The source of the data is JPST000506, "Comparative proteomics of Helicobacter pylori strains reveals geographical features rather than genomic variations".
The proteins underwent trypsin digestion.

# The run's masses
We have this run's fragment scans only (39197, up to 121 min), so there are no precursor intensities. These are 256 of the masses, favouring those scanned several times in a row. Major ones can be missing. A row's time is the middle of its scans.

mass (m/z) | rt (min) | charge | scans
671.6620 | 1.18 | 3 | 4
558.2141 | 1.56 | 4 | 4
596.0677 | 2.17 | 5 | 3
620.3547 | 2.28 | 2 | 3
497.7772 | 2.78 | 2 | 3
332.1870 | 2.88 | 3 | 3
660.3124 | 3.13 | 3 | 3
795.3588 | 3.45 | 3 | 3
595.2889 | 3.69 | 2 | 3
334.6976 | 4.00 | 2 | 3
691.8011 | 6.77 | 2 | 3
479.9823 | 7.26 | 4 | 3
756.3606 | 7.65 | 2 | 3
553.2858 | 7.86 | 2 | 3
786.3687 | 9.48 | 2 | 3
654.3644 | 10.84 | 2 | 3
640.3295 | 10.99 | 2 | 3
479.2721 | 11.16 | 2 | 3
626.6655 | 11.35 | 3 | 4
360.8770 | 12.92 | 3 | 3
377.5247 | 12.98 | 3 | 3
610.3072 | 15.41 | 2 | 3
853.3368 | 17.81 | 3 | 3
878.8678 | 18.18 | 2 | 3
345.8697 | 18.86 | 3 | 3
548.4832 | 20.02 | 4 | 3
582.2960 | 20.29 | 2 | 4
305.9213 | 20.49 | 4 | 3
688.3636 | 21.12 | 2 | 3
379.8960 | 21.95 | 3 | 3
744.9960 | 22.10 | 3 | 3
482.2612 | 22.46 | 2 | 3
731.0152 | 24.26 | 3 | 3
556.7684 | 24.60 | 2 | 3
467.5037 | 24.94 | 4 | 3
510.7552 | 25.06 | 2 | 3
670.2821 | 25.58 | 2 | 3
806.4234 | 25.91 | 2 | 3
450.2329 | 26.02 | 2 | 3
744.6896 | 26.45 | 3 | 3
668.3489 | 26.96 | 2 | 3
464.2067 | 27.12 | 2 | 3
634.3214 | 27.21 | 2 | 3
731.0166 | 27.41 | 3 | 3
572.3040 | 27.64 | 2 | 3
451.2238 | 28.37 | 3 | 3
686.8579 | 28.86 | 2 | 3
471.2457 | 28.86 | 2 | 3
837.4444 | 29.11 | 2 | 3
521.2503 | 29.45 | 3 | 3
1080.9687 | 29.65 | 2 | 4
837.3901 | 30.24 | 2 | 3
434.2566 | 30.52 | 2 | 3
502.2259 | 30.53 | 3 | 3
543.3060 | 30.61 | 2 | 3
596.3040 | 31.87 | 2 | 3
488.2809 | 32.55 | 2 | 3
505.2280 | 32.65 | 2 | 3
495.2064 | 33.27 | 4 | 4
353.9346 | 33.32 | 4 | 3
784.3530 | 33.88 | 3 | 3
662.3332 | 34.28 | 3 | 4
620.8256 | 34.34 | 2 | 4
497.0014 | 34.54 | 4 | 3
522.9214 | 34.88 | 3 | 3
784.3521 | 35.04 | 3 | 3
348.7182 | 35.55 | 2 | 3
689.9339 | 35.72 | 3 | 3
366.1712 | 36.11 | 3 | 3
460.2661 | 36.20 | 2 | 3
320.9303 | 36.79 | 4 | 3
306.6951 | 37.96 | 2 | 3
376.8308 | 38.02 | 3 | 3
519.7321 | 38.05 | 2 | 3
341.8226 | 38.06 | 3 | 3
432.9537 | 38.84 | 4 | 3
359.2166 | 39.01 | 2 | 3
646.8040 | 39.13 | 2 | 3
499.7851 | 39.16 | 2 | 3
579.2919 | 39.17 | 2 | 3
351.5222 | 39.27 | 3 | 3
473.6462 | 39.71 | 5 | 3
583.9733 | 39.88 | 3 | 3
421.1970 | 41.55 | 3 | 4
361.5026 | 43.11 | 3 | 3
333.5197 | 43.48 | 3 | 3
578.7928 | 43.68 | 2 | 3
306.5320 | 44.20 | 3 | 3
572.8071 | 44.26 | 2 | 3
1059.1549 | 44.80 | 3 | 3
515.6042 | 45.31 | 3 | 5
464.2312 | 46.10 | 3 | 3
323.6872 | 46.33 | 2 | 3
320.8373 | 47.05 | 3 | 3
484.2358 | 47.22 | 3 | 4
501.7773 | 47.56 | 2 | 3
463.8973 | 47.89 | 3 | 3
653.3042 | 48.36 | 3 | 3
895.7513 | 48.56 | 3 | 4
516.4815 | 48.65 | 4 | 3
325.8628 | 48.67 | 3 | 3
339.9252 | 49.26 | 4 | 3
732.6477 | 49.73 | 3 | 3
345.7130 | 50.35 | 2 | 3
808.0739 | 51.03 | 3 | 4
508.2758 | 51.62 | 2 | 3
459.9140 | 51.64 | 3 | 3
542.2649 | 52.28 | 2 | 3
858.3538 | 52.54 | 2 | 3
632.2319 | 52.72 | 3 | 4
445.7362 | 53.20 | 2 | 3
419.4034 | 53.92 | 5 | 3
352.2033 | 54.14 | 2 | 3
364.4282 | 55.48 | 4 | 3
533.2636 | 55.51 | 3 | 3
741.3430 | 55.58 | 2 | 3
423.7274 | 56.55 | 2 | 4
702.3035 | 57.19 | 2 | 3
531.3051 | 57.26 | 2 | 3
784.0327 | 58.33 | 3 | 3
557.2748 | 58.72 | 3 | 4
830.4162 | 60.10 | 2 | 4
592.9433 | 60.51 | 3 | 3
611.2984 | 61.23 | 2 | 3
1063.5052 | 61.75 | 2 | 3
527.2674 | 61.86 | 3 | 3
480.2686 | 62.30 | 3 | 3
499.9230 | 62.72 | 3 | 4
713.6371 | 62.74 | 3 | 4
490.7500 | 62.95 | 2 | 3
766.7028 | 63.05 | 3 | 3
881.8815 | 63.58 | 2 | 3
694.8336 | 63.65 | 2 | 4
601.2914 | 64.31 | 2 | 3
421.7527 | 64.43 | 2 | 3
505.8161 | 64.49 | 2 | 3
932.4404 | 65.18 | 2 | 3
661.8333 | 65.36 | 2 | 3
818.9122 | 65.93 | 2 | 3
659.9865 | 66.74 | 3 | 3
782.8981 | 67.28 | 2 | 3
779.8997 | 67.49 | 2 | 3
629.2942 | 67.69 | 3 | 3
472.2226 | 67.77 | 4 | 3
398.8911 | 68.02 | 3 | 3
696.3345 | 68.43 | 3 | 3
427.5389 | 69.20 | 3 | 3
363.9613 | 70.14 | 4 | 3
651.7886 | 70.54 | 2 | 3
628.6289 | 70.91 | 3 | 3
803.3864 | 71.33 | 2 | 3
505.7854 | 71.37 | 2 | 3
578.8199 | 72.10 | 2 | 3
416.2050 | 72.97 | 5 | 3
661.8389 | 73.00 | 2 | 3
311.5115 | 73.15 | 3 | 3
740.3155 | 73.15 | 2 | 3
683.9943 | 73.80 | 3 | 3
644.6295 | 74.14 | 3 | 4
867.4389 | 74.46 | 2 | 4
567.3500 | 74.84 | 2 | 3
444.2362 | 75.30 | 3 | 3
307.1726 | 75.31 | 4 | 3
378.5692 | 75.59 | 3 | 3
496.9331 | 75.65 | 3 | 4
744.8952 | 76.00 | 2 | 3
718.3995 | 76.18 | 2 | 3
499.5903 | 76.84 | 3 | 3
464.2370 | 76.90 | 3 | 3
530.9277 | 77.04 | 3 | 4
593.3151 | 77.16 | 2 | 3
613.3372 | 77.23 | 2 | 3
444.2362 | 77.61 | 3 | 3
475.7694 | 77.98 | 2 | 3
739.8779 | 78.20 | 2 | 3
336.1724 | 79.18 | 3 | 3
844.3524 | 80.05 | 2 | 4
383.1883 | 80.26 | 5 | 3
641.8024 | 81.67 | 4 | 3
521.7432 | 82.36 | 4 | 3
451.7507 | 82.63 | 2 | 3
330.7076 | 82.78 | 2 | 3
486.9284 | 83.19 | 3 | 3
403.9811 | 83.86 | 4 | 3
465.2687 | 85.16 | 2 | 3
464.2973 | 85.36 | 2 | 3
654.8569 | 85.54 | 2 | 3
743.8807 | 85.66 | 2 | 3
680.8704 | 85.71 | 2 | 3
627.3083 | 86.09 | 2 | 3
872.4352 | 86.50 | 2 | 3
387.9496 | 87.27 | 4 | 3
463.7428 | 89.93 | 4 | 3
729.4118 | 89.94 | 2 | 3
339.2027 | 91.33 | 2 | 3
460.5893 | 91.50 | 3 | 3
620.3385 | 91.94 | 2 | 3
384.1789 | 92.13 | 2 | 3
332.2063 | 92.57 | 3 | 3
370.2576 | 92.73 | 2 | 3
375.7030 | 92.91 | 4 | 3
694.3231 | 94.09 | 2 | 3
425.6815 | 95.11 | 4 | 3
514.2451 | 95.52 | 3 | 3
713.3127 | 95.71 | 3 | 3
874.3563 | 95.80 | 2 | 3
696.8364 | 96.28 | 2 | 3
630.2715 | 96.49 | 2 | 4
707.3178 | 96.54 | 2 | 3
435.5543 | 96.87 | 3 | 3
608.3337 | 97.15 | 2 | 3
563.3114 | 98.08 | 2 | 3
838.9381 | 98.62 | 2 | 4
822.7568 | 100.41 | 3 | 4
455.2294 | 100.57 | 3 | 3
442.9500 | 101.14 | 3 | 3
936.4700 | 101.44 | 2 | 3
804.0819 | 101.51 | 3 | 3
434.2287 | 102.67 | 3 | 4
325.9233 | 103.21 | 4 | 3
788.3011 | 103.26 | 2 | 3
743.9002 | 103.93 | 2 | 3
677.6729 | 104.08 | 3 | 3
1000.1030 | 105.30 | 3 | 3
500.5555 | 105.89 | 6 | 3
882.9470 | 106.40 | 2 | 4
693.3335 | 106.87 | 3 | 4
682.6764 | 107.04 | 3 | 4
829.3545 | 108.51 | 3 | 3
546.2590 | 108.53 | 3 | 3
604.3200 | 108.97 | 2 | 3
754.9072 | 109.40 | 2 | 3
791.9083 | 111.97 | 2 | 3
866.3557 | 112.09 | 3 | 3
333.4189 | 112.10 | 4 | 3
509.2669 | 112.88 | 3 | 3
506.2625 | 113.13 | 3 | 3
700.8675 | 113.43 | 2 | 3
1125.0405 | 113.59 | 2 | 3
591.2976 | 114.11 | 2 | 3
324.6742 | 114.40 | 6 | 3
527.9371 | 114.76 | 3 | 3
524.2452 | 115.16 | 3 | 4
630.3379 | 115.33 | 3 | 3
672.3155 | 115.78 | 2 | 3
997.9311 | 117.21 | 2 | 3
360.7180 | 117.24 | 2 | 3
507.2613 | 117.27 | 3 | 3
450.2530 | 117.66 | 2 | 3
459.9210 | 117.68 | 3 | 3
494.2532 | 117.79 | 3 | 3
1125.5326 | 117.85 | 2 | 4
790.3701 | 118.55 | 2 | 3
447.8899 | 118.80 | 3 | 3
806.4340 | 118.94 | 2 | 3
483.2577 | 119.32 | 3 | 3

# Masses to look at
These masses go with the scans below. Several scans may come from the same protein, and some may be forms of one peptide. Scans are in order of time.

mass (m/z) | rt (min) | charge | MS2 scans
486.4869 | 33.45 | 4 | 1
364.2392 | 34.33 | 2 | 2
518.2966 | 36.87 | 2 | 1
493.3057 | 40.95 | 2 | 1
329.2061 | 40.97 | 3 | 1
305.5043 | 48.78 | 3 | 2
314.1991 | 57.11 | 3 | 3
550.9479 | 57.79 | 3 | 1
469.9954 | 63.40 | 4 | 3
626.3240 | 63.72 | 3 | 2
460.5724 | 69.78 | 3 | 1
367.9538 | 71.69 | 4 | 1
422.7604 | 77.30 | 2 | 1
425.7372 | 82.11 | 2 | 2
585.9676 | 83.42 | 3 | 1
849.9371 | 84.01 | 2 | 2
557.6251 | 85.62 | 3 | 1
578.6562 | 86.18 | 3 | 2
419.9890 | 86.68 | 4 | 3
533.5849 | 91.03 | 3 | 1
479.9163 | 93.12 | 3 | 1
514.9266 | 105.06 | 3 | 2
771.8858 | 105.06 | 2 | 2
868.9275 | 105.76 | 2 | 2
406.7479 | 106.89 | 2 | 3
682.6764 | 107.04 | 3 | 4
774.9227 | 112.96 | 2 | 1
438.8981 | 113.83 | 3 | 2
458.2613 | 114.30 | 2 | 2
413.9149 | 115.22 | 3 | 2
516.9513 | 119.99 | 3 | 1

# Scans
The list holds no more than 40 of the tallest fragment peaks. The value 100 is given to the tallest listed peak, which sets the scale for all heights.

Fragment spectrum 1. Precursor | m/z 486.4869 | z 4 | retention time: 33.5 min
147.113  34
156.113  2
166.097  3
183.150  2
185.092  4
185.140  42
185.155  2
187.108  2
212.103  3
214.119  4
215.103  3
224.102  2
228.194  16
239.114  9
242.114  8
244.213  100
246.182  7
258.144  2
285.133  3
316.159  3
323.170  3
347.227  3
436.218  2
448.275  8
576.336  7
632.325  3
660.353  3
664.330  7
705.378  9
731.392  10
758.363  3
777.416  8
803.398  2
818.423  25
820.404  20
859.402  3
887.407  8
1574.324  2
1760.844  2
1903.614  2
Assigned peaks: 147.113 (y1 +K) | 246.182 (y2 +V) | 347.227 (y3 +T) | 448.275 (y4 +T) | 576.336 (y5 +Q) | 705.378 (y6 +E) | 820.404 (y7 +D) | 239.114 (b2 +HT) | 887.407 (b7) | 859.402 (a7)
Peptide call: HTTERDFHVDEQTTVK (prob. 99%)

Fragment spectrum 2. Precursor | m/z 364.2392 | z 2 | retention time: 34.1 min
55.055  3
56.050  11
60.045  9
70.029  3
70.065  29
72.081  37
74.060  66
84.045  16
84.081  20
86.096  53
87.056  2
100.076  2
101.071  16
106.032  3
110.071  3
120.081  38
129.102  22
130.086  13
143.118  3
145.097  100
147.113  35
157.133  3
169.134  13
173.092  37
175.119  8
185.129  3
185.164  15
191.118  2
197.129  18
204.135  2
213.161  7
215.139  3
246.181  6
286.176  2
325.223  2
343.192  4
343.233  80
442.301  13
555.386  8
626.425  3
Assigned peaks: 147.113 (y1 +K) | 246.181 (y2 +V) | 343.233 (y3 +P) | 442.301 (y4 +V) | 555.386 (y5 +L) | 626.425 (y6 +A) | 173.092 (b2 +TA) | 286.176 (b3 +L) | 129.102 (y1-H2O) | 130.086 (y1-NH3) | 325.223 (y3-H2O) | 74.060 (a1) | 145.097 (a2) | 157.133 (int(AL-CO)) | 169.134 (int(VP-CO)) | 185.129 (int(AL)) | 185.164 (int(LV-CO)) | 197.129 (int(VP)) | 213.161 (int(LV)) | 70.065 (P immonium) | 72.081 (V immonium) | 84.081 (K-NH3 immonium) | 86.096 (L/I immonium)
Peptide call: TALVPVK (prob. 99%)

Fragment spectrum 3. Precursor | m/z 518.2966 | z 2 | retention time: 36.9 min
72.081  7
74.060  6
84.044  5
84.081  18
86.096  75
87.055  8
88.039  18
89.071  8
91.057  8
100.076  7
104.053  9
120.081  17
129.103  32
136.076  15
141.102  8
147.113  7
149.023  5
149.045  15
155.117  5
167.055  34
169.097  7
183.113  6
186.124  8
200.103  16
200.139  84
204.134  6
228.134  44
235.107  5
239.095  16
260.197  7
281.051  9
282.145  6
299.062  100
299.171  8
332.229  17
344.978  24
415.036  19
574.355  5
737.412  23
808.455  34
Assigned peaks: 147.113 (y1 +K) | 332.229 (y2 +K[+57.0215]) | 574.355 (y4 +EI) | 737.412 (y5 +Y) | 808.455 (y6 +A) | 228.134 (b2 +NL) | 299.171 (b3 +A) | 129.103 (y1-H2O) | 282.145 (b3-NH3) | 87.055 (a1) | 200.139 (a2) | 235.107 (int(AY)) | 84.044 (E-H2O immonium) | 84.081 (K-NH3 immonium) | 86.096 (L/I immonium) | 136.076 (Y immonium)
Peptide call: NLAYEIK[+57.0215]K (prob. 70%)

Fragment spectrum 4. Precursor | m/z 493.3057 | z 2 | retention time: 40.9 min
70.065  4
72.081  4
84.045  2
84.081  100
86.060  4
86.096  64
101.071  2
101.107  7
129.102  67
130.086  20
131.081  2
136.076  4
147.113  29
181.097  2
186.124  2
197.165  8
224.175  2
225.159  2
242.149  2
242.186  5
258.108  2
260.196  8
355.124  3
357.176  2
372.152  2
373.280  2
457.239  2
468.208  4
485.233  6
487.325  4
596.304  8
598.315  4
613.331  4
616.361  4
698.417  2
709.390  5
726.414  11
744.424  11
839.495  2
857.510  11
Assigned peaks: 147.113 (y1 +K) | 260.196 (y2 +L) | 373.280 (y3 +L) | 487.325 (y4 +N) | 616.361 (y5 +E) | 744.424 (y6 +Q) | 857.510 (y7 +L) | 242.186 (b2 +KL) | 613.331 (b5 +QEN) | 726.414 (b6 +L) | 839.495 (b7 +L) | 129.102 (y1-H2O) | 130.086 (y1-NH3) | 224.175 (b2-H2O) | 225.159 (b2-NH3) | 596.304 (b5-NH3) | 709.390 (b6-NH3) | 101.107 (a1) | 698.417 (a6) | 242.149 (int(LQ)) | 258.108 (int(QE)) | 357.176 (int(ENL)) | 372.152 (int(QEN)) | 485.233 (int(LQEN)) | 84.045 (E-H2O immonium) | 84.081 (K-NH3 immonium) | 86.096 (L/I immonium) | 101.071 (Q immonium)
Peptide call: KLQENLLK (prob. 99%)

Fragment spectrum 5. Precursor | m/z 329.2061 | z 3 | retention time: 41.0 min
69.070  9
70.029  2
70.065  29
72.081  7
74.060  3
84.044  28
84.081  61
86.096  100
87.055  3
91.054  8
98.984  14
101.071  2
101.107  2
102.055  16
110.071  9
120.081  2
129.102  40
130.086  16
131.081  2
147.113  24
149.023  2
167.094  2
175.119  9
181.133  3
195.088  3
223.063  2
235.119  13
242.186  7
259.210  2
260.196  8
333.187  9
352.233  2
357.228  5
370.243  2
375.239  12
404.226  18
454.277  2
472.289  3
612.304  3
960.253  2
Same neutral mass as scan 4, in a different charge state and at about the same time. Recurring here: scan 4's b2, y1 and y2.
Assigned peaks: 147.113 (y1 +K) | 74.060 (y1++) | 260.196 (y2 +L) | 242.186 (b2 +KL) | 370.243 (b3 +Q) | 129.102 (y1-H2O) | 130.086 (y1-NH3) | 352.233 (b3-H2O) | 101.107 (a1) | 84.044 (E-H2O immonium) | 84.081 (K-NH3 immonium) | 86.096 (L/I immonium) | 87.055 (N immonium) | 101.071 (Q immonium) | 102.055 (E immonium)
Peptide call: KLQENLLK (prob. 90%)

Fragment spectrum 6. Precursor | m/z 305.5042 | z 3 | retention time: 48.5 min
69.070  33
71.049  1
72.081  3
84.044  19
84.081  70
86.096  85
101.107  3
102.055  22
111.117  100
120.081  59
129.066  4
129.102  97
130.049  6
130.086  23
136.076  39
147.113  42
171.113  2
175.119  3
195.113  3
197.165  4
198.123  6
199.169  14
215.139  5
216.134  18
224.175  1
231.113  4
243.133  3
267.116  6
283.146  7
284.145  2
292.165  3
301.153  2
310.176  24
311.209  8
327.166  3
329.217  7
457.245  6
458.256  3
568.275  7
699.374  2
Assigned peaks: 147.113 (y1 +K) | 310.176 (y2 +Y) | 457.245 (y3 +F) | 699.374 (y5 +IE) | 216.134 (b2 +SK) | 329.217 (b3 +I) | 458.256 (b4 +E) | 129.102 (y1-H2O) | 130.086 (y1-NH3) | 292.165 (y2-H2O) | 568.275 (y4-H2O) | 198.123 (b2-H2O) | 311.209 (b3-H2O) | 215.139 (int(IE-CO)) | 243.133 (int(IE)) | 84.044 (E-H2O immonium) | 84.081 (K-NH3 immonium) | 86.096 (L/I immonium) | 101.107 (K immonium) | 102.055 (E immonium) | 120.081 (F immonium) | 136.076 (Y immonium)
Peptide call: SKIEFYK (prob. 99%)

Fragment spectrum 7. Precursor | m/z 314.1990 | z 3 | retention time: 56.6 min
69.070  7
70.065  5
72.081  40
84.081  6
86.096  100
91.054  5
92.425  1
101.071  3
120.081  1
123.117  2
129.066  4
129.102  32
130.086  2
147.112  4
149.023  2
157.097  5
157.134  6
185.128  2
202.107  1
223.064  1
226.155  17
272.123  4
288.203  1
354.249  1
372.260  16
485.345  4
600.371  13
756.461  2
Assigned peaks: 147.112 (y1 +K) | 372.260 (y3 +PK) | 485.345 (y4 +L) | 600.371 (y5 +D) | 756.461 (y7 +GV) | 185.128 (b2 +IA) | 129.102 (y1-H2O) | 130.086 (y1-NH3) | 354.249 (y3-H2O) | 157.134 (a2) | 101.071 (int(AG-CO)) | 129.066 (int(AG)) | 157.097 (int(GV)) | 226.155 (int(PK)) | 272.123 (int(GVD)) | 70.065 (P immonium) | 72.081 (V immonium) | 84.081 (K-NH3 immonium) | 86.096 (L/I immonium)
Peptide call: IAGVDLPKK (prob. 99%)

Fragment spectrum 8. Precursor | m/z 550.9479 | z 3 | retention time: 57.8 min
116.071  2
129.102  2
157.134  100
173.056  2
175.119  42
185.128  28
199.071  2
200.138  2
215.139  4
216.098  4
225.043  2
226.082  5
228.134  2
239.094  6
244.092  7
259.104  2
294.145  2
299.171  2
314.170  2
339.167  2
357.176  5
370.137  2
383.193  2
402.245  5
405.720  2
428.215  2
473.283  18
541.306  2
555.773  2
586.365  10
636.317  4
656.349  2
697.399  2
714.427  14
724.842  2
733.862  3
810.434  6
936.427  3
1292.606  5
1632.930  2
Assigned peaks: 175.119 (y1 +R) | 810.434 (y6) | 405.720 (y6++) | 555.773 (y9++ +AND) | 733.862 (y12++ +ENL) | 185.128 (b2 +AI) | 314.170 (b3 +E) | 428.215 (b4 +N) | 656.349 (y5-NH3) | 157.134 (a2) | 200.138 (int(NL-CO)) | 216.098 (int(EN-CO)) | 226.082 (int(EN-H2O)) | 228.134 (int(NL)) | 244.092 (int(EN)) | 299.171 (int(NLA)) | 339.167 (int(IEN-H2O)) | 357.176 (int(IEN))
Peptide call: AIENLANDHNIRDR (prob. 90%)

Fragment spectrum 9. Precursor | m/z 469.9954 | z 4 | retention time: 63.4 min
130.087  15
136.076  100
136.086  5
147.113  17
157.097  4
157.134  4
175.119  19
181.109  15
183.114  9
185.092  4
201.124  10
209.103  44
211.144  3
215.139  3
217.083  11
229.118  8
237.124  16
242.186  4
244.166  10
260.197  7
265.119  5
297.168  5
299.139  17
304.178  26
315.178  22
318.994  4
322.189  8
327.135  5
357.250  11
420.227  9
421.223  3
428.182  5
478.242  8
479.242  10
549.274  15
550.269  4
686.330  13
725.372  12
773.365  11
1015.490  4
Assigned peaks: 147.113 (y1 +K) | 260.197 (y2 +L) | 420.227 (y3 +C[+57.0215]) | 549.274 (y4 +E) | 686.330 (y5 +H) | 773.365 (y6 +S) | 1015.490 (y8 +EI) | 209.103 (b2 +HA) | 322.189 (b3 +L) | 183.114 (b5+++ +KP) | 130.087 (y1-NH3) | 242.186 (y2-H2O) | 304.178 (b3-H2O) | 181.109 (a2)
Peptide call: HALKPSEVEISHEC[+57.0215]LK (prob. 99%)

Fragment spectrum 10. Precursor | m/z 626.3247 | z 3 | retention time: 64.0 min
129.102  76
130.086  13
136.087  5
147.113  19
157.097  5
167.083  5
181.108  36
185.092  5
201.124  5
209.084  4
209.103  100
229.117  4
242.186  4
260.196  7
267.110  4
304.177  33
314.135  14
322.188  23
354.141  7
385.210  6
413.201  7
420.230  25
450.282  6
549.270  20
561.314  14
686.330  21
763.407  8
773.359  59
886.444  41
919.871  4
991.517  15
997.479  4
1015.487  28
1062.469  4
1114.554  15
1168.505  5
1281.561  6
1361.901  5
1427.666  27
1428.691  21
The same neutral mass as scan 9, in a different charge state. Shared peaks include that scan's b3, y1, y2, y3, y4, y5, y6 and y8.
Assigned peaks: 147.113 (y1 +K) | 260.196 (y2 +L) | 420.230 (y3 +C[+57.0215]) | 549.270 (y4 +E) | 686.330 (y5 +H) | 773.359 (y6 +S) | 886.444 (y7 +I) | 1015.487 (y8 +E) | 1114.554 (y9 +V) | 1427.666 (y12 +PSE) | 209.103 (b2 +HA) | 322.188 (b3 +L) | 450.282 (b4 +K) | 763.407 (b7 +PSE) | 991.517 (b9 +VE) | 129.102 (y1-H2O) | 130.086 (y1-NH3) | 242.186 (y2-H2O) | 997.479 (y8-H2O) | 304.177 (b3-H2O) | 181.108 (a2) | 157.097 (int(PS-CO)) | 167.083 (int(PS-H2O)) | 185.092 (int(PS)) | 201.124 (int(IS)) | 229.117 (int(EV)) | 267.110 (int(HE)) | 314.135 (int(PSE)) | 354.141 (int(SHE)) | 413.201 (int(PSEV))
Peptide call: HALKPSEVEISHEC[+57.0215]LK (prob. 99%)

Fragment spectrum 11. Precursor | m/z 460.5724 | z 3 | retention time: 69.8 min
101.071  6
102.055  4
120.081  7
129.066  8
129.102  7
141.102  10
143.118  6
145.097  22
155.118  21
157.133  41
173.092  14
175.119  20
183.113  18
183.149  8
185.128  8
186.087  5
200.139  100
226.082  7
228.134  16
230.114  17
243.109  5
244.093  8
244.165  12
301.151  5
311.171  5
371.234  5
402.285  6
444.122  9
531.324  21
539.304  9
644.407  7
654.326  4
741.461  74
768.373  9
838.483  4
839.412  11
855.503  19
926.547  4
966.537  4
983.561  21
Compared with scan 8, the neutral mass is about 271.13 Da lighter. The peaks in common include scan 8's b2 and y1. Shifted by that mass: that scan's y6 to 539.304 (y4 here).
Assigned peaks: 175.119 (y1 +R) | 539.304 (y4 +HNI) | 654.326 (y5 +D) | 768.373 (y6 +N) | 839.412 (y7 +A) | 185.128 (b2 +AI) | 157.133 (a2) | 102.055 (E immonium)
Peptide call: AIENLANDHNIR (prob. 99%)

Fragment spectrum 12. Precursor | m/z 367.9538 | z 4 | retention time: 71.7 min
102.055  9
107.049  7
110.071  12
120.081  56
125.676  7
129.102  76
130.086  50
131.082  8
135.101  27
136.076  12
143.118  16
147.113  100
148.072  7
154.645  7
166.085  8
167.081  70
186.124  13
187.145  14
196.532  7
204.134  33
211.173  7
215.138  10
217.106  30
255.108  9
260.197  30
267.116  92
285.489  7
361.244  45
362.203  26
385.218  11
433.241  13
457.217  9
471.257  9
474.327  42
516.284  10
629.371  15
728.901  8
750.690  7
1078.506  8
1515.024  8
Assigned peaks: no ion series assigned
Peptide call: not identified

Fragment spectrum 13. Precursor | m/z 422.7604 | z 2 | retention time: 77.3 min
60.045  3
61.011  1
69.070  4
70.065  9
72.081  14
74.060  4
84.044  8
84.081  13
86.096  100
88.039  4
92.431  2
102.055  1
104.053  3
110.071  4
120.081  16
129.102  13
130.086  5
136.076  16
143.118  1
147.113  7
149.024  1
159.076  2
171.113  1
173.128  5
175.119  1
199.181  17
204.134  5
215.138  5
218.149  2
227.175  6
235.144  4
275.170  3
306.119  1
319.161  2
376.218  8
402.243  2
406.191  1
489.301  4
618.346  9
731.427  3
Assigned peaks: 147.113 (y1 +K) | 218.149 (y2 +A) | 275.170 (y3 +G) | 376.218 (y4 +T) | 489.301 (y5 +I) | 618.346 (y6 +E) | 731.427 (y7 +L) | 227.175 (b2 +IL) | 129.102 (y1-H2O) | 130.086 (y1-NH3) | 199.181 (a2) | 159.076 (int(TG)) | 215.138 (int(IT)) | 74.060 (T immonium) | 84.044 (E-H2O immonium) | 84.081 (K-NH3 immonium) | 86.096 (L/I immonium) | 102.055 (E immonium)
Peptide call: ILEITGAK (prob. 99%)

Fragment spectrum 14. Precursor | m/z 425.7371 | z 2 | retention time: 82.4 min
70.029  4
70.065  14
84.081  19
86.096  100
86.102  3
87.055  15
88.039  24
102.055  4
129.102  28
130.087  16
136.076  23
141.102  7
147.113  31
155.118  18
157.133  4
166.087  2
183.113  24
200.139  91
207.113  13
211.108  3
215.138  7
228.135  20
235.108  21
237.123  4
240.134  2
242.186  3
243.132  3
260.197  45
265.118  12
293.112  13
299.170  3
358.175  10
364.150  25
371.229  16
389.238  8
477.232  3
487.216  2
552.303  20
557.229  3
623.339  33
Assigned peaks: 147.113 (y1 +K) | 260.197 (y2 +I) | 389.238 (y3 +E) | 552.303 (y4 +Y) | 623.339 (y5 +A) | 228.135 (b2 +NL) | 299.170 (b3 +A) | 129.102 (y1-H2O) | 130.087 (y1-NH3) | 242.186 (y2-H2O) | 371.229 (y3-H2O) | 211.108 (b2-NH3) | 87.055 (a1) | 200.139 (a2) | 207.113 (int(AY-CO)) | 215.138 (int(EI-CO)) | 235.108 (int(AY)) | 243.132 (int(EI)) | 265.118 (int(YE-CO)) | 293.112 (int(YE)) | 364.150 (int(AYE)) | 477.232 (int(LAYE)) | 84.081 (K-NH3 immonium) | 86.096 (L/I immonium) | 102.055 (E immonium) | 136.076 (Y immonium)
Peptide call: NLAYEIK (prob. 99%)

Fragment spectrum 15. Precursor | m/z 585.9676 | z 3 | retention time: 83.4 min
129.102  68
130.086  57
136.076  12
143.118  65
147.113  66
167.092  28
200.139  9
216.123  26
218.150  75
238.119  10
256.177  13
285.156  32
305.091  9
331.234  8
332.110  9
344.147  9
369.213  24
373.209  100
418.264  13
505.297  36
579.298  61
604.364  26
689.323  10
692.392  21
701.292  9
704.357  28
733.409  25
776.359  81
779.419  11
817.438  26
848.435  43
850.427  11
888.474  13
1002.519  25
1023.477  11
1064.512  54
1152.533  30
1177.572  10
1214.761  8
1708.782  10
Assigned peaks: 147.113 (y1 +K) | 218.150 (y2 +A) | 331.234 (y3 +I) | 418.264 (y4 +S) | 505.297 (y5 +S) | 604.364 (y6 +V) | 733.409 (y7 +E) | 848.435 (y8 +D) | 1064.512 (y10 +SE) | 256.177 (b2 +RV) | 579.298 (b4 +H[+57.0215]E) | 692.392 (b5 +L) | 779.419 (b6 +S) | 1023.477 (b8 +ED) | 1152.533 (b9 +E) | 129.102 (y1-H2O) | 130.086 (y1-NH3) | 200.139 (y2-H2O) | 332.110 (int(SED)) | 344.147 (int(DEV))
Peptide call: RVH[+57.0215]ELSEDEVSSIAK (prob. 55%); else RVHE[+57.0215]LSEDEVSSIAK (prob. 15%)

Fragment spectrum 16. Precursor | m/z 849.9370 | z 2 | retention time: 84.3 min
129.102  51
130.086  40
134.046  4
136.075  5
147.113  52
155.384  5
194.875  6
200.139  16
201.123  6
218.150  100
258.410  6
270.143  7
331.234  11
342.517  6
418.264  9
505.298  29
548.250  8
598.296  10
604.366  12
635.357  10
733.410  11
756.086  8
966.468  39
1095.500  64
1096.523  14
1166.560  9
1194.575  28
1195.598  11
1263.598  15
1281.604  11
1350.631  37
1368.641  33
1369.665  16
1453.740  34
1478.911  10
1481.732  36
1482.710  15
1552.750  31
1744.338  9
Assigned peaks: 147.113 (y1 +K) | 218.150 (y2 +A) | 331.234 (y3 +I) | 418.264 (y4 +S) | 505.298 (y5 +S) | 604.366 (y6 +V) | 733.410 (y7 +E) | 635.357 (b5) | 966.468 (b8 +SED) | 1095.500 (b9 +E) | 548.250 (b9++) | 1194.575 (b10 +V) | 1281.604 (b11 +S) | 1368.641 (b12 +S) | 1481.732 (b13 +I) | 1552.750 (b14 +A) | 129.102 (y1-H2O) | 130.086 (y1-NH3) | 200.139 (y2-H2O) | 201.123 (y2-NH3) | 1263.598 (b11-H2O) | 1350.631 (b12-H2O)
Peptide call: RVHELSEDEVSSIAK (prob. 99%)

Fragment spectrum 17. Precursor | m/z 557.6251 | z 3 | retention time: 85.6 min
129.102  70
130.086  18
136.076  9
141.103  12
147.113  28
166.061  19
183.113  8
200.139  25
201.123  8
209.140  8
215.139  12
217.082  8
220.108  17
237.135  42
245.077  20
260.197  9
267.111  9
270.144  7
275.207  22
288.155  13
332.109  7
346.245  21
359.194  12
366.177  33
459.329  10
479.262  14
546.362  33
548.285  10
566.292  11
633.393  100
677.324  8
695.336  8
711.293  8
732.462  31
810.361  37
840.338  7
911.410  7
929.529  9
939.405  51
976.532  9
Assigned peaks: 147.113 (y1 +K) | 275.207 (y2 +K) | 346.245 (y3 +A) | 459.329 (y4 +I) | 546.362 (y5 +S) | 633.393 (y6 +S) | 732.462 (y7 +V) | 976.532 (y9 +DE) | 237.135 (b2 +VH) | 366.177 (b3 +E) | 479.262 (b4 +L) | 566.292 (b5 +S) | 695.336 (b6 +E) | 810.361 (b7 +D) | 939.405 (b8 +E) | 129.102 (y1-H2O) | 130.086 (y1-NH3) | 548.285 (b5-H2O) | 677.324 (b6-H2O) | 209.140 (a2) | 911.410 (a8) | 183.113 (int(LS-H2O)) | 200.139 (int(AK)) | 201.123 (int(LS)) | 217.082 (int(SE)) | 245.077 (int(ED)) | 267.111 (int(HE)) | 270.144 (int(SSI-H2O)) | 288.155 (int(SSI)) | 332.109 (int(SED)) | 359.194 (int(SSIA))
Peptide call: VHELSEDEVSSIAKK (prob. 99%)

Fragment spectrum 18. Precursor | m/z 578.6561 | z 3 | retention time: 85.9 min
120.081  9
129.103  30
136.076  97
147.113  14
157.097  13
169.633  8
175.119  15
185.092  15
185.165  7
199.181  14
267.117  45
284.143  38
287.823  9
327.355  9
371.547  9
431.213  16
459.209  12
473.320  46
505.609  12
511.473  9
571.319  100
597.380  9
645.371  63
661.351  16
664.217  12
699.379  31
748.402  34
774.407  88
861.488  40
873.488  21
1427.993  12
Assigned peaks: no ion series assigned
Peptide call: unassigned

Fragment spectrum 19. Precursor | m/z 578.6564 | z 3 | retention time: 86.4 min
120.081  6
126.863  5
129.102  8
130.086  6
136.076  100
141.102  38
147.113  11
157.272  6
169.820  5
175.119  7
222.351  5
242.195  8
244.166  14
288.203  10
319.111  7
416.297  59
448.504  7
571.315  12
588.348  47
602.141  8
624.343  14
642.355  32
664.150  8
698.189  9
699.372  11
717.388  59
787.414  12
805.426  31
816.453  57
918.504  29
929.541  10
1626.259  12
Assigned peaks: 147.113 (y1 +K) | 416.297 (y3 +LR) | 588.348 (y5 +GD) | 717.388 (y6 +E) | 816.453 (y7 +V) | 929.541 (y8 +L) | 642.355 (b5) | 805.426 (b6 +Y) | 918.504 (b7 +L) | 129.102 (y1-H2O) | 130.086 (y1-NH3) | 571.315 (y5-NH3) | 699.372 (y6-H2O) | 141.102 (b2-H2O++) | 624.343 (b5-H2O) | 787.414 (b6-H2O) | 136.076 (Y immonium)
Peptide call: [+57.0215]-KIQQSYLVEGDLRK (prob. 65%); else K[+57.0215]IQQSYLVEGDLRK (prob. 5%)

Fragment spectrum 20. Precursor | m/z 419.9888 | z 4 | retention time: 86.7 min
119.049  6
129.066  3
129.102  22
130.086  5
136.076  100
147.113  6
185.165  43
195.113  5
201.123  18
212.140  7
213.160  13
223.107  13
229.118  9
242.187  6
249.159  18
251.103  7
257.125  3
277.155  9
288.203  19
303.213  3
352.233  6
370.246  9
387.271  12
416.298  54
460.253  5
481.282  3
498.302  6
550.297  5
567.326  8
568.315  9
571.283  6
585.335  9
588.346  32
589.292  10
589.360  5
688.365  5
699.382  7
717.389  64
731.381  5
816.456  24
Assigned peaks: 147.113 (y1 +K) | 303.213 (y2 +R) | 416.298 (y3 +L) | 588.346 (y5 +GD) | 717.389 (y6 +E) | 816.456 (y7 +V) | 242.187 (b2 +KI) | 370.246 (b3 +Q) | 498.302 (b4 +Q) | 585.335 (b5 +S) | 129.102 (y1-H2O) | 130.086 (y1-NH3) | 699.382 (y6-H2O) | 352.233 (b3-H2O) | 481.282 (b4-NH3) | 567.326 (b5-H2O) | 185.165 (int(LV-CO)) | 201.123 (int(VE-CO)) | 213.160 (int(LV)) | 223.107 (int(SY-CO)) | 229.118 (int(VE)) | 249.159 (int(YL-CO)) | 251.103 (int(SY)) | 257.125 (int(QQ)) | 277.155 (int(YL)) | 136.076 (Y immonium)
Peptide call: KIQQSYLVEGDLRK (prob. 99%)

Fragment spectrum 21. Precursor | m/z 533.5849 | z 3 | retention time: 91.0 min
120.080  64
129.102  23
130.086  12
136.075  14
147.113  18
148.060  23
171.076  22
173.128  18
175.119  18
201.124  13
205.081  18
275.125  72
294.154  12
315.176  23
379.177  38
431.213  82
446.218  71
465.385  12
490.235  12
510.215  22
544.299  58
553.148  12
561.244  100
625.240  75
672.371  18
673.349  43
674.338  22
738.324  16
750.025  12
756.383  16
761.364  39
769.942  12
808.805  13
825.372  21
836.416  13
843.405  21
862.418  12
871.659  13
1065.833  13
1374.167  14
Assigned peaks: 175.119 (y1 +R) | 379.177 (y3 +GM[+15.9949]) | 510.215 (y4 +M) | 625.240 (y5 +D) | 738.324 (y6 +L) | 825.372 (y7 +S) | 275.125 (b2 +HH) | 431.213 (b4 +GV) | 544.299 (b5 +I) | 673.349 (b6 +E) | 315.176 (y3-CH4SO) | 446.218 (y4-CH4SO) | 561.244 (y5-CH4SO) | 761.364 (y7-CH4SO) | 756.383 (b7-H2O) | 843.405 (b8-H2O) | 173.128 (int(SL-CO)) | 201.124 (int(SL)) | 294.154 (int(HGV))
Peptide call: HHGVIETSLDMGM[+15.9949]R (prob. 90%); else HHGVIETSLDM[+15.9949]GMR (prob. 10%)

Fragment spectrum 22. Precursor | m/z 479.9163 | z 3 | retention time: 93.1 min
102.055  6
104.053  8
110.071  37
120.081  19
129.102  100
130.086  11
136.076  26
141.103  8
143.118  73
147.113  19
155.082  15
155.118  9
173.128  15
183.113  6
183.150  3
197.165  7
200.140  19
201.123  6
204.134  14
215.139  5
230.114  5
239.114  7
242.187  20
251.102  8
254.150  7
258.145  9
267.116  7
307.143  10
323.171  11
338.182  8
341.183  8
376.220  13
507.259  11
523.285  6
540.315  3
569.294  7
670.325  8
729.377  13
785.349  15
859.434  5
Assigned peaks: 147.113 (y1 +K) | 376.220 (y3 +TQ) | 507.259 (y4 +M) | 670.325 (y5 +Y) | 785.349 (y6 +D) | 200.140 (b2 +AK) | 540.315 (b6) | 129.102 (y1-H2O) | 130.086 (y1-NH3) | 258.145 (y2-NH3) | 183.113 (b2-NH3) | 523.285 (b6-NH3) | 254.150 (int(PGV)) | 341.183 (int(PGVS)) | 569.294 (int(PGVSID)) | 104.053 (M immonium) | 136.076 (Y immonium)
Peptide call: AKPGVSIDYMTQK (prob. 99%)

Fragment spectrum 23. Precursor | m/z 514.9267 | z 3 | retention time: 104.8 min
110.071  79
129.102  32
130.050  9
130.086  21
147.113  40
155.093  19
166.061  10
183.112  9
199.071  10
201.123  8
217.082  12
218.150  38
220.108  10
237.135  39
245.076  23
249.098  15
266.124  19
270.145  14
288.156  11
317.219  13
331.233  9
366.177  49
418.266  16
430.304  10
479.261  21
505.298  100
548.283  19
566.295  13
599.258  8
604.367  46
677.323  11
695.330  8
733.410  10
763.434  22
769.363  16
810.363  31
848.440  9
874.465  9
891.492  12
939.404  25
Against scan 17, this peptide measures about 128.10 Da lighter. Shared peaks include scan 17's b2, b3, b4, b5, b6, b7, b8 and y1. Moved by the same mass: that scan's y3 to 218.150 (y2 here), y4 to 331.233 (y3 here), y5 to 418.266 (y4 here), y6 to 505.298 (y5 here), y7 to 604.367 (y6 here).
Assigned peaks: 147.113 (y1 +K) | 218.150 (y2 +A) | 331.233 (y3 +I) | 418.266 (y4 +S) | 505.298 (y5 +S) | 604.367 (y6 +V) | 733.410 (y7 +E) | 848.440 (y8 +D) | 237.135 (b2 +VH) | 366.177 (b3 +E) | 479.261 (b4 +L) | 566.295 (b5 +S) | 695.330 (b6 +E) | 810.363 (b7 +D) | 939.404 (b8 +E) | 129.102 (y1-H2O) | 130.086 (y1-NH3) | 201.123 (y2-NH3) | 548.283 (b5-H2O) | 677.323 (b6-H2O) | 199.071 (int(SE-H2O)) | 217.082 (int(SE)) | 245.076 (int(ED)) | 270.145 (int(SSI-H2O)) | 288.156 (int(SSI)) | 110.071 (H immonium)
Peptide call: VHELSEDEVSSIAK (prob. 99%)
Probable second peptide in the scan: HQGFEIGLK/2 at m/z 514.78, with 266.124 (b2) | 317.219 (y3) | 430.304 (y4) | 599.258 (b5) | 763.434 (y7) | 769.363 (b7) | 891.492 (y8)

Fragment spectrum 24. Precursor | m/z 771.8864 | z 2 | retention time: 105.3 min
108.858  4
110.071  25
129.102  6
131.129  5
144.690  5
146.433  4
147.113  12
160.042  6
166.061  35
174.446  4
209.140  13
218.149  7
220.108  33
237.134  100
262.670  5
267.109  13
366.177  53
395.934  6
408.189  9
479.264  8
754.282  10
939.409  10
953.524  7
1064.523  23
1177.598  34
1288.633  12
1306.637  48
The same neutral mass as scan 23, at another charge. The peaks in common include scan 23's b2, b3, b4, b8, y1 and y2.
Assigned peaks: 147.113 (y1 +K) | 218.149 (y2 +A) | 1064.523 (y10) | 1177.598 (y11 +L) | 1306.637 (y12 +E) | 237.134 (b2 +VH) | 366.177 (b3 +E) | 479.264 (b4 +L) | 939.409 (b8) | 129.102 (y1-H2O) | 1288.633 (y12-H2O) | 209.140 (a2) | 267.109 (int(HE)) | 110.071 (H immonium)
Peptide call: VHELSEDEVSSIAK (prob. 90%)

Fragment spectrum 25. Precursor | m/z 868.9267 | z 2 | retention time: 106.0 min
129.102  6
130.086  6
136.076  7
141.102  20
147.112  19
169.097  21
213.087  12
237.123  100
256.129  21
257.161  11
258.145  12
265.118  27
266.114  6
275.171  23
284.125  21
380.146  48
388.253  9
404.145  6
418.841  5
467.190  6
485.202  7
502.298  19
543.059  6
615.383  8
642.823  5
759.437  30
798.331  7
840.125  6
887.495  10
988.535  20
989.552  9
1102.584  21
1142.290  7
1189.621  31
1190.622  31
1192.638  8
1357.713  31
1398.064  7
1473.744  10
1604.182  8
Assigned peaks: 147.112 (y1 +K) | 275.171 (y2 +Q) | 388.253 (y3 +L) | 502.298 (y4 +N) | 615.383 (y5 +L) | 759.437 (y7 +GS) | 887.495 (y8 +Q) | 988.535 (y9 +T) | 1102.584 (y10 +N) | 1189.621 (y11 +S) | 1357.713 (y13 +PA) | 265.118 (b2 +TY) | 380.146 (b3 +D) | 129.102 (y1-H2O) | 130.086 (y1-NH3) | 257.161 (y2-H2O) | 258.145 (y2-NH3) | 237.123 (a2) | 141.102 (int(PA-CO)) | 169.097 (int(PA)) | 213.087 (int(DP)) | 256.129 (int(PAS)) | 284.125 (int(DPA)) | 136.076 (Y immonium) | 1190.622 (y11 isotope)
Peptide call: TYDPASNTQGSLNLQK (prob. 99%)

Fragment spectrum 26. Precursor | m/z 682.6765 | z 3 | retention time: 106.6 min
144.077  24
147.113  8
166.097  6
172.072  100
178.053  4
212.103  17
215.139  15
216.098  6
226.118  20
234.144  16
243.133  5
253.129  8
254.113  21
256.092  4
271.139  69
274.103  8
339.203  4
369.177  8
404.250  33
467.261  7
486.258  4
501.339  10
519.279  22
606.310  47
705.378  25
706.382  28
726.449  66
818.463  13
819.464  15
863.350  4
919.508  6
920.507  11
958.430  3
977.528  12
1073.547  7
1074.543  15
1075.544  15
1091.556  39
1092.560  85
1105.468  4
Assigned peaks: 147.113 (y1 +K) | 501.339 (y4 +LQL) | 726.449 (y6 +PQ) | 243.133 (b2 +IE) | 1105.468 (b10) | 958.430 (b9-H2O) | 215.139 (a2)
Peptide call: IEGYHTSTSESQPQLQLK (prob. 90%)

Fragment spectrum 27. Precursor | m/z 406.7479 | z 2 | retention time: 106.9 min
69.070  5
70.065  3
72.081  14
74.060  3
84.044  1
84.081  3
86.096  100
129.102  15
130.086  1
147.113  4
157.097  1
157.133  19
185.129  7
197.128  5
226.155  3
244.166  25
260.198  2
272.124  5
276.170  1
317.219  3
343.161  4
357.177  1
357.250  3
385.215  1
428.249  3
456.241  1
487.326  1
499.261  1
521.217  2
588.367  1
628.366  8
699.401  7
Compared with scan 7, this peptide measures about 128.09 Da lighter. The peaks in common include scan 7's b2 and y1. Moved by the same mass: that scan's y3 to 244.166 (y2 here), y4 to 357.250 (y3 here), y7 to 628.366 (y6 here).
Assigned peaks: 147.113 (y1 +K) | 244.166 (y2 +P) | 357.250 (y3 +L) | 628.366 (y6 +GVD) | 699.401 (y7 +A) | 185.129 (b2 +IA) | 456.241 (b5 +GVD) | 129.102 (y1-H2O) | 130.086 (y1-NH3) | 226.155 (y2-H2O) | 157.133 (a2) | 428.249 (a5) | 157.097 (int(GV)) | 272.124 (int(GVD)) | 343.161 (int(AGVD)) | 70.065 (P immonium) | 72.081 (V immonium) | 84.081 (K-NH3 immonium) | 86.096 (L/I immonium)
Peptide call: IAGVDLPK (prob. 99%)

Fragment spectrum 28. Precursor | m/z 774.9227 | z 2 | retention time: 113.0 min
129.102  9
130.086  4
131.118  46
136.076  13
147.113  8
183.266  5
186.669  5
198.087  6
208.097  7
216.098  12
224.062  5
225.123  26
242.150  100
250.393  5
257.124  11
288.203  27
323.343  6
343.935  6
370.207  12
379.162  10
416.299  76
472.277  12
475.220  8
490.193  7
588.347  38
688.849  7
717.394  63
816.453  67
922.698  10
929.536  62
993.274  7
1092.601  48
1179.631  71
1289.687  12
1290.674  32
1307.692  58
Compared with scan 20, this peptide measures about 128.10 Da lighter. Shared peaks include scan 20's y1, y3, y5, y6 and y7. Shifted by that mass: that scan's b3 to 242.150 (b2 here), b4 to 370.207 (b3 here).
Assigned peaks: 147.113 (y1 +K) | 416.299 (y3 +LR) | 588.347 (y5 +GD) | 717.394 (y6 +E) | 816.453 (y7 +V) | 929.536 (y8 +L) | 1092.601 (y9 +Y) | 1179.631 (y10 +S) | 1307.692 (y11 +Q) | 242.150 (b2 +IQ) | 370.207 (b3 +Q) | 129.102 (y1-H2O) | 130.086 (y1-NH3) | 1289.687 (y11-H2O) | 1290.674 (y11-NH3) | 225.123 (b2-NH3) | 198.087 (int(QS-H2O)) | 216.098 (int(QS)) | 257.124 (int(QQ)) | 379.162 (int(QSY)) | 136.076 (Y immonium)
Peptide call: IQQSYLVEGDLRK (prob. 99%)

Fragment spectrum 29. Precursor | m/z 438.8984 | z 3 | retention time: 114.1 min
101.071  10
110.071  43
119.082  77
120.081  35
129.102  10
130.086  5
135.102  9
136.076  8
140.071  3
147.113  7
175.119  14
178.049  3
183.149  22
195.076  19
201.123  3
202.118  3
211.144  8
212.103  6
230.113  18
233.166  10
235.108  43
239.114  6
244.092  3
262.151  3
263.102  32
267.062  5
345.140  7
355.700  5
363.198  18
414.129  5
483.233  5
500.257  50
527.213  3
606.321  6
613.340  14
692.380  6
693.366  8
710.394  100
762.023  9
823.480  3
Assigned peaks: 175.119 (y1 +R) | 262.151 (y2 +S) | 363.198 (y3 +T) | 500.257 (y4 +H) | 613.340 (y5 +I) | 710.394 (y6 +P) | 355.700 (y6++) | 823.480 (y7 +I) | 230.113 (b2 +TQ) | 345.140 (b3 +D) | 483.233 (y4-NH3) | 692.380 (y6-H2O) | 693.366 (y6-NH3) | 212.103 (b2-H2O) | 202.118 (a2) | 183.149 (int(IP-CO)) | 211.144 (int(IP)) | 235.108 (int(DF-CO)) | 239.114 (int(HT)) | 244.092 (int(QD)) | 263.102 (int(DF)) | 101.071 (Q immonium) | 110.071 (H immonium) | 120.081 (F immonium)
Peptide call: TQDFIPIHTSR (prob. 99%)

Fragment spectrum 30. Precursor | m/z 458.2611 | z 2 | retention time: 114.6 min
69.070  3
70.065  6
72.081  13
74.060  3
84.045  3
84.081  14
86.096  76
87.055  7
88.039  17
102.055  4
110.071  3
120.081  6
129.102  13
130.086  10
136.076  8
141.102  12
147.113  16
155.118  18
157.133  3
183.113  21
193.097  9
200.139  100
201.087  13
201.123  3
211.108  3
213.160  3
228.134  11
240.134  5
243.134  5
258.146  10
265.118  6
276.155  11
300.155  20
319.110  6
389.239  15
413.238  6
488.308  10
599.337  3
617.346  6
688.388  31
Assigned peaks: 147.113 (y1 +K) | 276.155 (y2 +E) | 389.239 (y3 +L) | 488.308 (y4 +V) | 617.346 (y5 +E) | 688.388 (y6 +A) | 228.134 (b2 +NI) | 129.102 (y1-H2O) | 130.086 (y1-NH3) | 258.146 (y2-H2O) | 599.337 (y5-H2O) | 211.108 (b2-NH3) | 87.055 (a1) | 200.139 (a2) | 201.087 (int(AE)) | 213.160 (int(VL)) | 243.134 (int(LE)) | 300.155 (int(AEV)) | 413.238 (int(IAEV)) | 72.081 (V immonium) | 84.045 (E-H2O immonium) | 84.081 (K-NH3 immonium) | 86.096 (L/I immonium) | 102.055 (E immonium)
Peptide call: NIAEVLEK (prob. 99%)

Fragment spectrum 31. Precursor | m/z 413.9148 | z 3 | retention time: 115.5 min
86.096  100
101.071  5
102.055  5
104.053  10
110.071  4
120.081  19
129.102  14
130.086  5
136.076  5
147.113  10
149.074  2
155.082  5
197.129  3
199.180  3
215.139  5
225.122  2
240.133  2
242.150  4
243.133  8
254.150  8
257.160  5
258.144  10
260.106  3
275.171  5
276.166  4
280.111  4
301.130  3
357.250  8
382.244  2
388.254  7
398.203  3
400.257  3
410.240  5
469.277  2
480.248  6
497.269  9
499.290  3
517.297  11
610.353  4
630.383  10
Assigned peaks: 147.113 (y1 +K) | 275.171 (y2 +Q) | 388.254 (y3 +I) | 517.297 (y4 +E) | 630.383 (y5 +L) | 398.203 (b4) | 497.269 (b5 +V) | 610.353 (b6 +I) | 129.102 (y1-H2O) | 130.086 (y1-NH3) | 257.160 (y2-H2O) | 258.144 (y2-NH3) | 499.290 (y4-H2O) | 480.248 (b5-NH3) | 240.133 (b5-H2O++) | 469.277 (a5) | 155.082 (int(PG)) | 215.139 (int(LE-CO)) | 225.122 (int(LE-H2O)) | 242.150 (int(IQ)) | 243.133 (int(LE)) | 254.150 (int(PGV)) | 382.244 (int(KPGV)) | 86.096 (L/I immonium) | 101.071 (Q immonium) | 102.055 (E immonium)
Peptide call: DKPGVILEIQK (prob. 99%)

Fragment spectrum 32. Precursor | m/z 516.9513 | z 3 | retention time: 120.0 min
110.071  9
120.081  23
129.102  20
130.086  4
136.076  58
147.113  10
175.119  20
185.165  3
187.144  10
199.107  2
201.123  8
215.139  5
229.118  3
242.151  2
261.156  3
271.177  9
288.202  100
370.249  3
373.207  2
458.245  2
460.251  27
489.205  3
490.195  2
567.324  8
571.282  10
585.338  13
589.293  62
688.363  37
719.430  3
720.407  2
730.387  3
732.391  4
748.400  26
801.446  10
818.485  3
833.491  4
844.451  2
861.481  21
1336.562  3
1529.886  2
Relative to scan 20, this peptide measures about 128.09 Da lighter. Shared peaks include that scan's b3 and b5. Shifted by that mass: scan 20's y2 to 175.119 (y1 here), y3 to 288.202 (y2 here), y5 to 460.251 (y4 here), y6 to 589.293 (y5 here), y7 to 688.363 (y6 here).
Assigned peaks: 175.119 (y1 +R) | 288.202 (y2 +L) | 460.251 (y4 +GD) | 589.293 (y5 +E) | 688.363 (y6 +V) | 801.446 (y7 +L) | 370.249 (b3 +KIQ) | 585.338 (b5 +QS) | 748.400 (b6 +Y) | 861.481 (b7 +L) | 271.177 (y2-NH3) | 571.282 (y5-H2O) | 567.324 (b5-H2O) | 730.387 (b6-H2O) | 844.451 (b7-NH3) | 720.407 (a6) | 833.491 (a7) | 201.123 (int(VE-CO)) | 229.118 (int(VE)) | 242.151 (int(IQ)) | 136.076 (Y immonium)
Peptide call: KIQQSYLVEGDLR (prob. 99%)

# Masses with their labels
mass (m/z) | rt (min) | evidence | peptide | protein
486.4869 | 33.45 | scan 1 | HTTERDFHVDEQTTVK | SERPINA1 of Bos taurus, a contaminant
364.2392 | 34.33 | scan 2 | TALVPVK | a variant or close relative of lon
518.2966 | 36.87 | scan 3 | NLAYEIK[+57.0215]K (uncertain) | rpsF, if the peptide is right
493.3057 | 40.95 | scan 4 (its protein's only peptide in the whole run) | KLQENLLK | Uncharacterized protein (A0A2T6VFZ8) (rests on one peptide)
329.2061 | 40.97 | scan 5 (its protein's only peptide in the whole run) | KLQENLLK | Uncharacterized protein (A0A2T6VFZ8) (rests on one peptide)
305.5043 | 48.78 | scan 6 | SKIEFYK | rpsF
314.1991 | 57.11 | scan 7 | IAGVDLPKK | rpsM
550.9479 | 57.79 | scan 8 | AIENLANDHNIRDR | nusG
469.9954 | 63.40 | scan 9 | HALKPSEVEISHEC[+57.0215]LK | a variant or close relative of lon
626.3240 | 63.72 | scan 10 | HALKPSEVEISHEC[+57.0215]LK | a variant or close relative of lon
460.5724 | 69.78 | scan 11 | AIENLANDHNIR | nusG
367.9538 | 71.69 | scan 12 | unlabelled | -
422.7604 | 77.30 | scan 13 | ILEITGAK | Fibronectin-binding domain-containing protein (A0A518YHA0)
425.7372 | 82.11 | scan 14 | NLAYEIK | rpsF
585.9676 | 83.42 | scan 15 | RVH[+57.0215]ELSEDEVSSIAK (uncertain) | rpsM, if the peptide is right
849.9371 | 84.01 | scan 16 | RVHELSEDEVSSIAK | rpsM
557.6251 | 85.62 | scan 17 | VHELSEDEVSSIAKK | rpsM
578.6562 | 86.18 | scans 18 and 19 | [+57.0215]-KIQQSYLVEGDLRK (uncertain) | rpsM, if the peptide is right
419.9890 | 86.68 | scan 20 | KIQQSYLVEGDLRK | rpsM
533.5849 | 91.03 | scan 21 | HHGVIETSLDMGM[+15.9949]R (site uncertain) | rpsF
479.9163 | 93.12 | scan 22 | AKPGVSIDYMTQK | hefC
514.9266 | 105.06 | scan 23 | VHELSEDEVSSIAK | rpsM
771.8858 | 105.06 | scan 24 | VHELSEDEVSSIAK | rpsM
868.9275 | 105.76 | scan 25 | TYDPASNTQGSLNLQK | Outer membrane beta-barrel protein (A0ABD4B4G8)
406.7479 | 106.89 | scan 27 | IAGVDLPK | rpsM
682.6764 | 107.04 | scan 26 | IEGYHTSTSESQPQLQLK | hefC
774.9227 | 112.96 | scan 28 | IQQSYLVEGDLRK | rpsM
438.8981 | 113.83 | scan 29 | TQDFIPIHTSR | Protein hydE (A0A7K1P1W0)
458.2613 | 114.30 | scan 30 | NIAEVLEK | lon
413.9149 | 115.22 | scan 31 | DKPGVILEIQK | hefC
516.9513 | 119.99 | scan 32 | KIQQSYLVEGDLR | rpsM

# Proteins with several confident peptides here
- Scans 2, 9, 10 and 30: 3 peptides of Lon protease (lon, A0A6F8EKQ1) or of its close relatives.
- Scans 6, 14 and 21: 3 peptides of Small ribosomal subunit protein bS6 (rpsF, P56013). These scans cover residues 21-27 and 33-53 of its 142 residues. Scan 3 may belong here too.
- Scans 7, 16, 17, 20, 23, 24, 27, 28 and 32: 8 peptides of Small ribosomal subunit protein uS13 (rpsM, P56020). These scans cover residues 4-12 and 44-72 of its 120 residues. Scans 15 and 19 may belong here too.
- Scans 8 and 11: 2 peptides of Transcription termination/antitermination protein NusG (nusG, P55976). These scans cover residues 20-33 of its 176 residues.
- Scans 22, 26 and 31: 3 peptides of Efflux RND transporter permease subunit HefC (hefC, A0A7K1P0W8). These scans cover residues 269-279, 554-566 and 691-708 of its 1026 residues.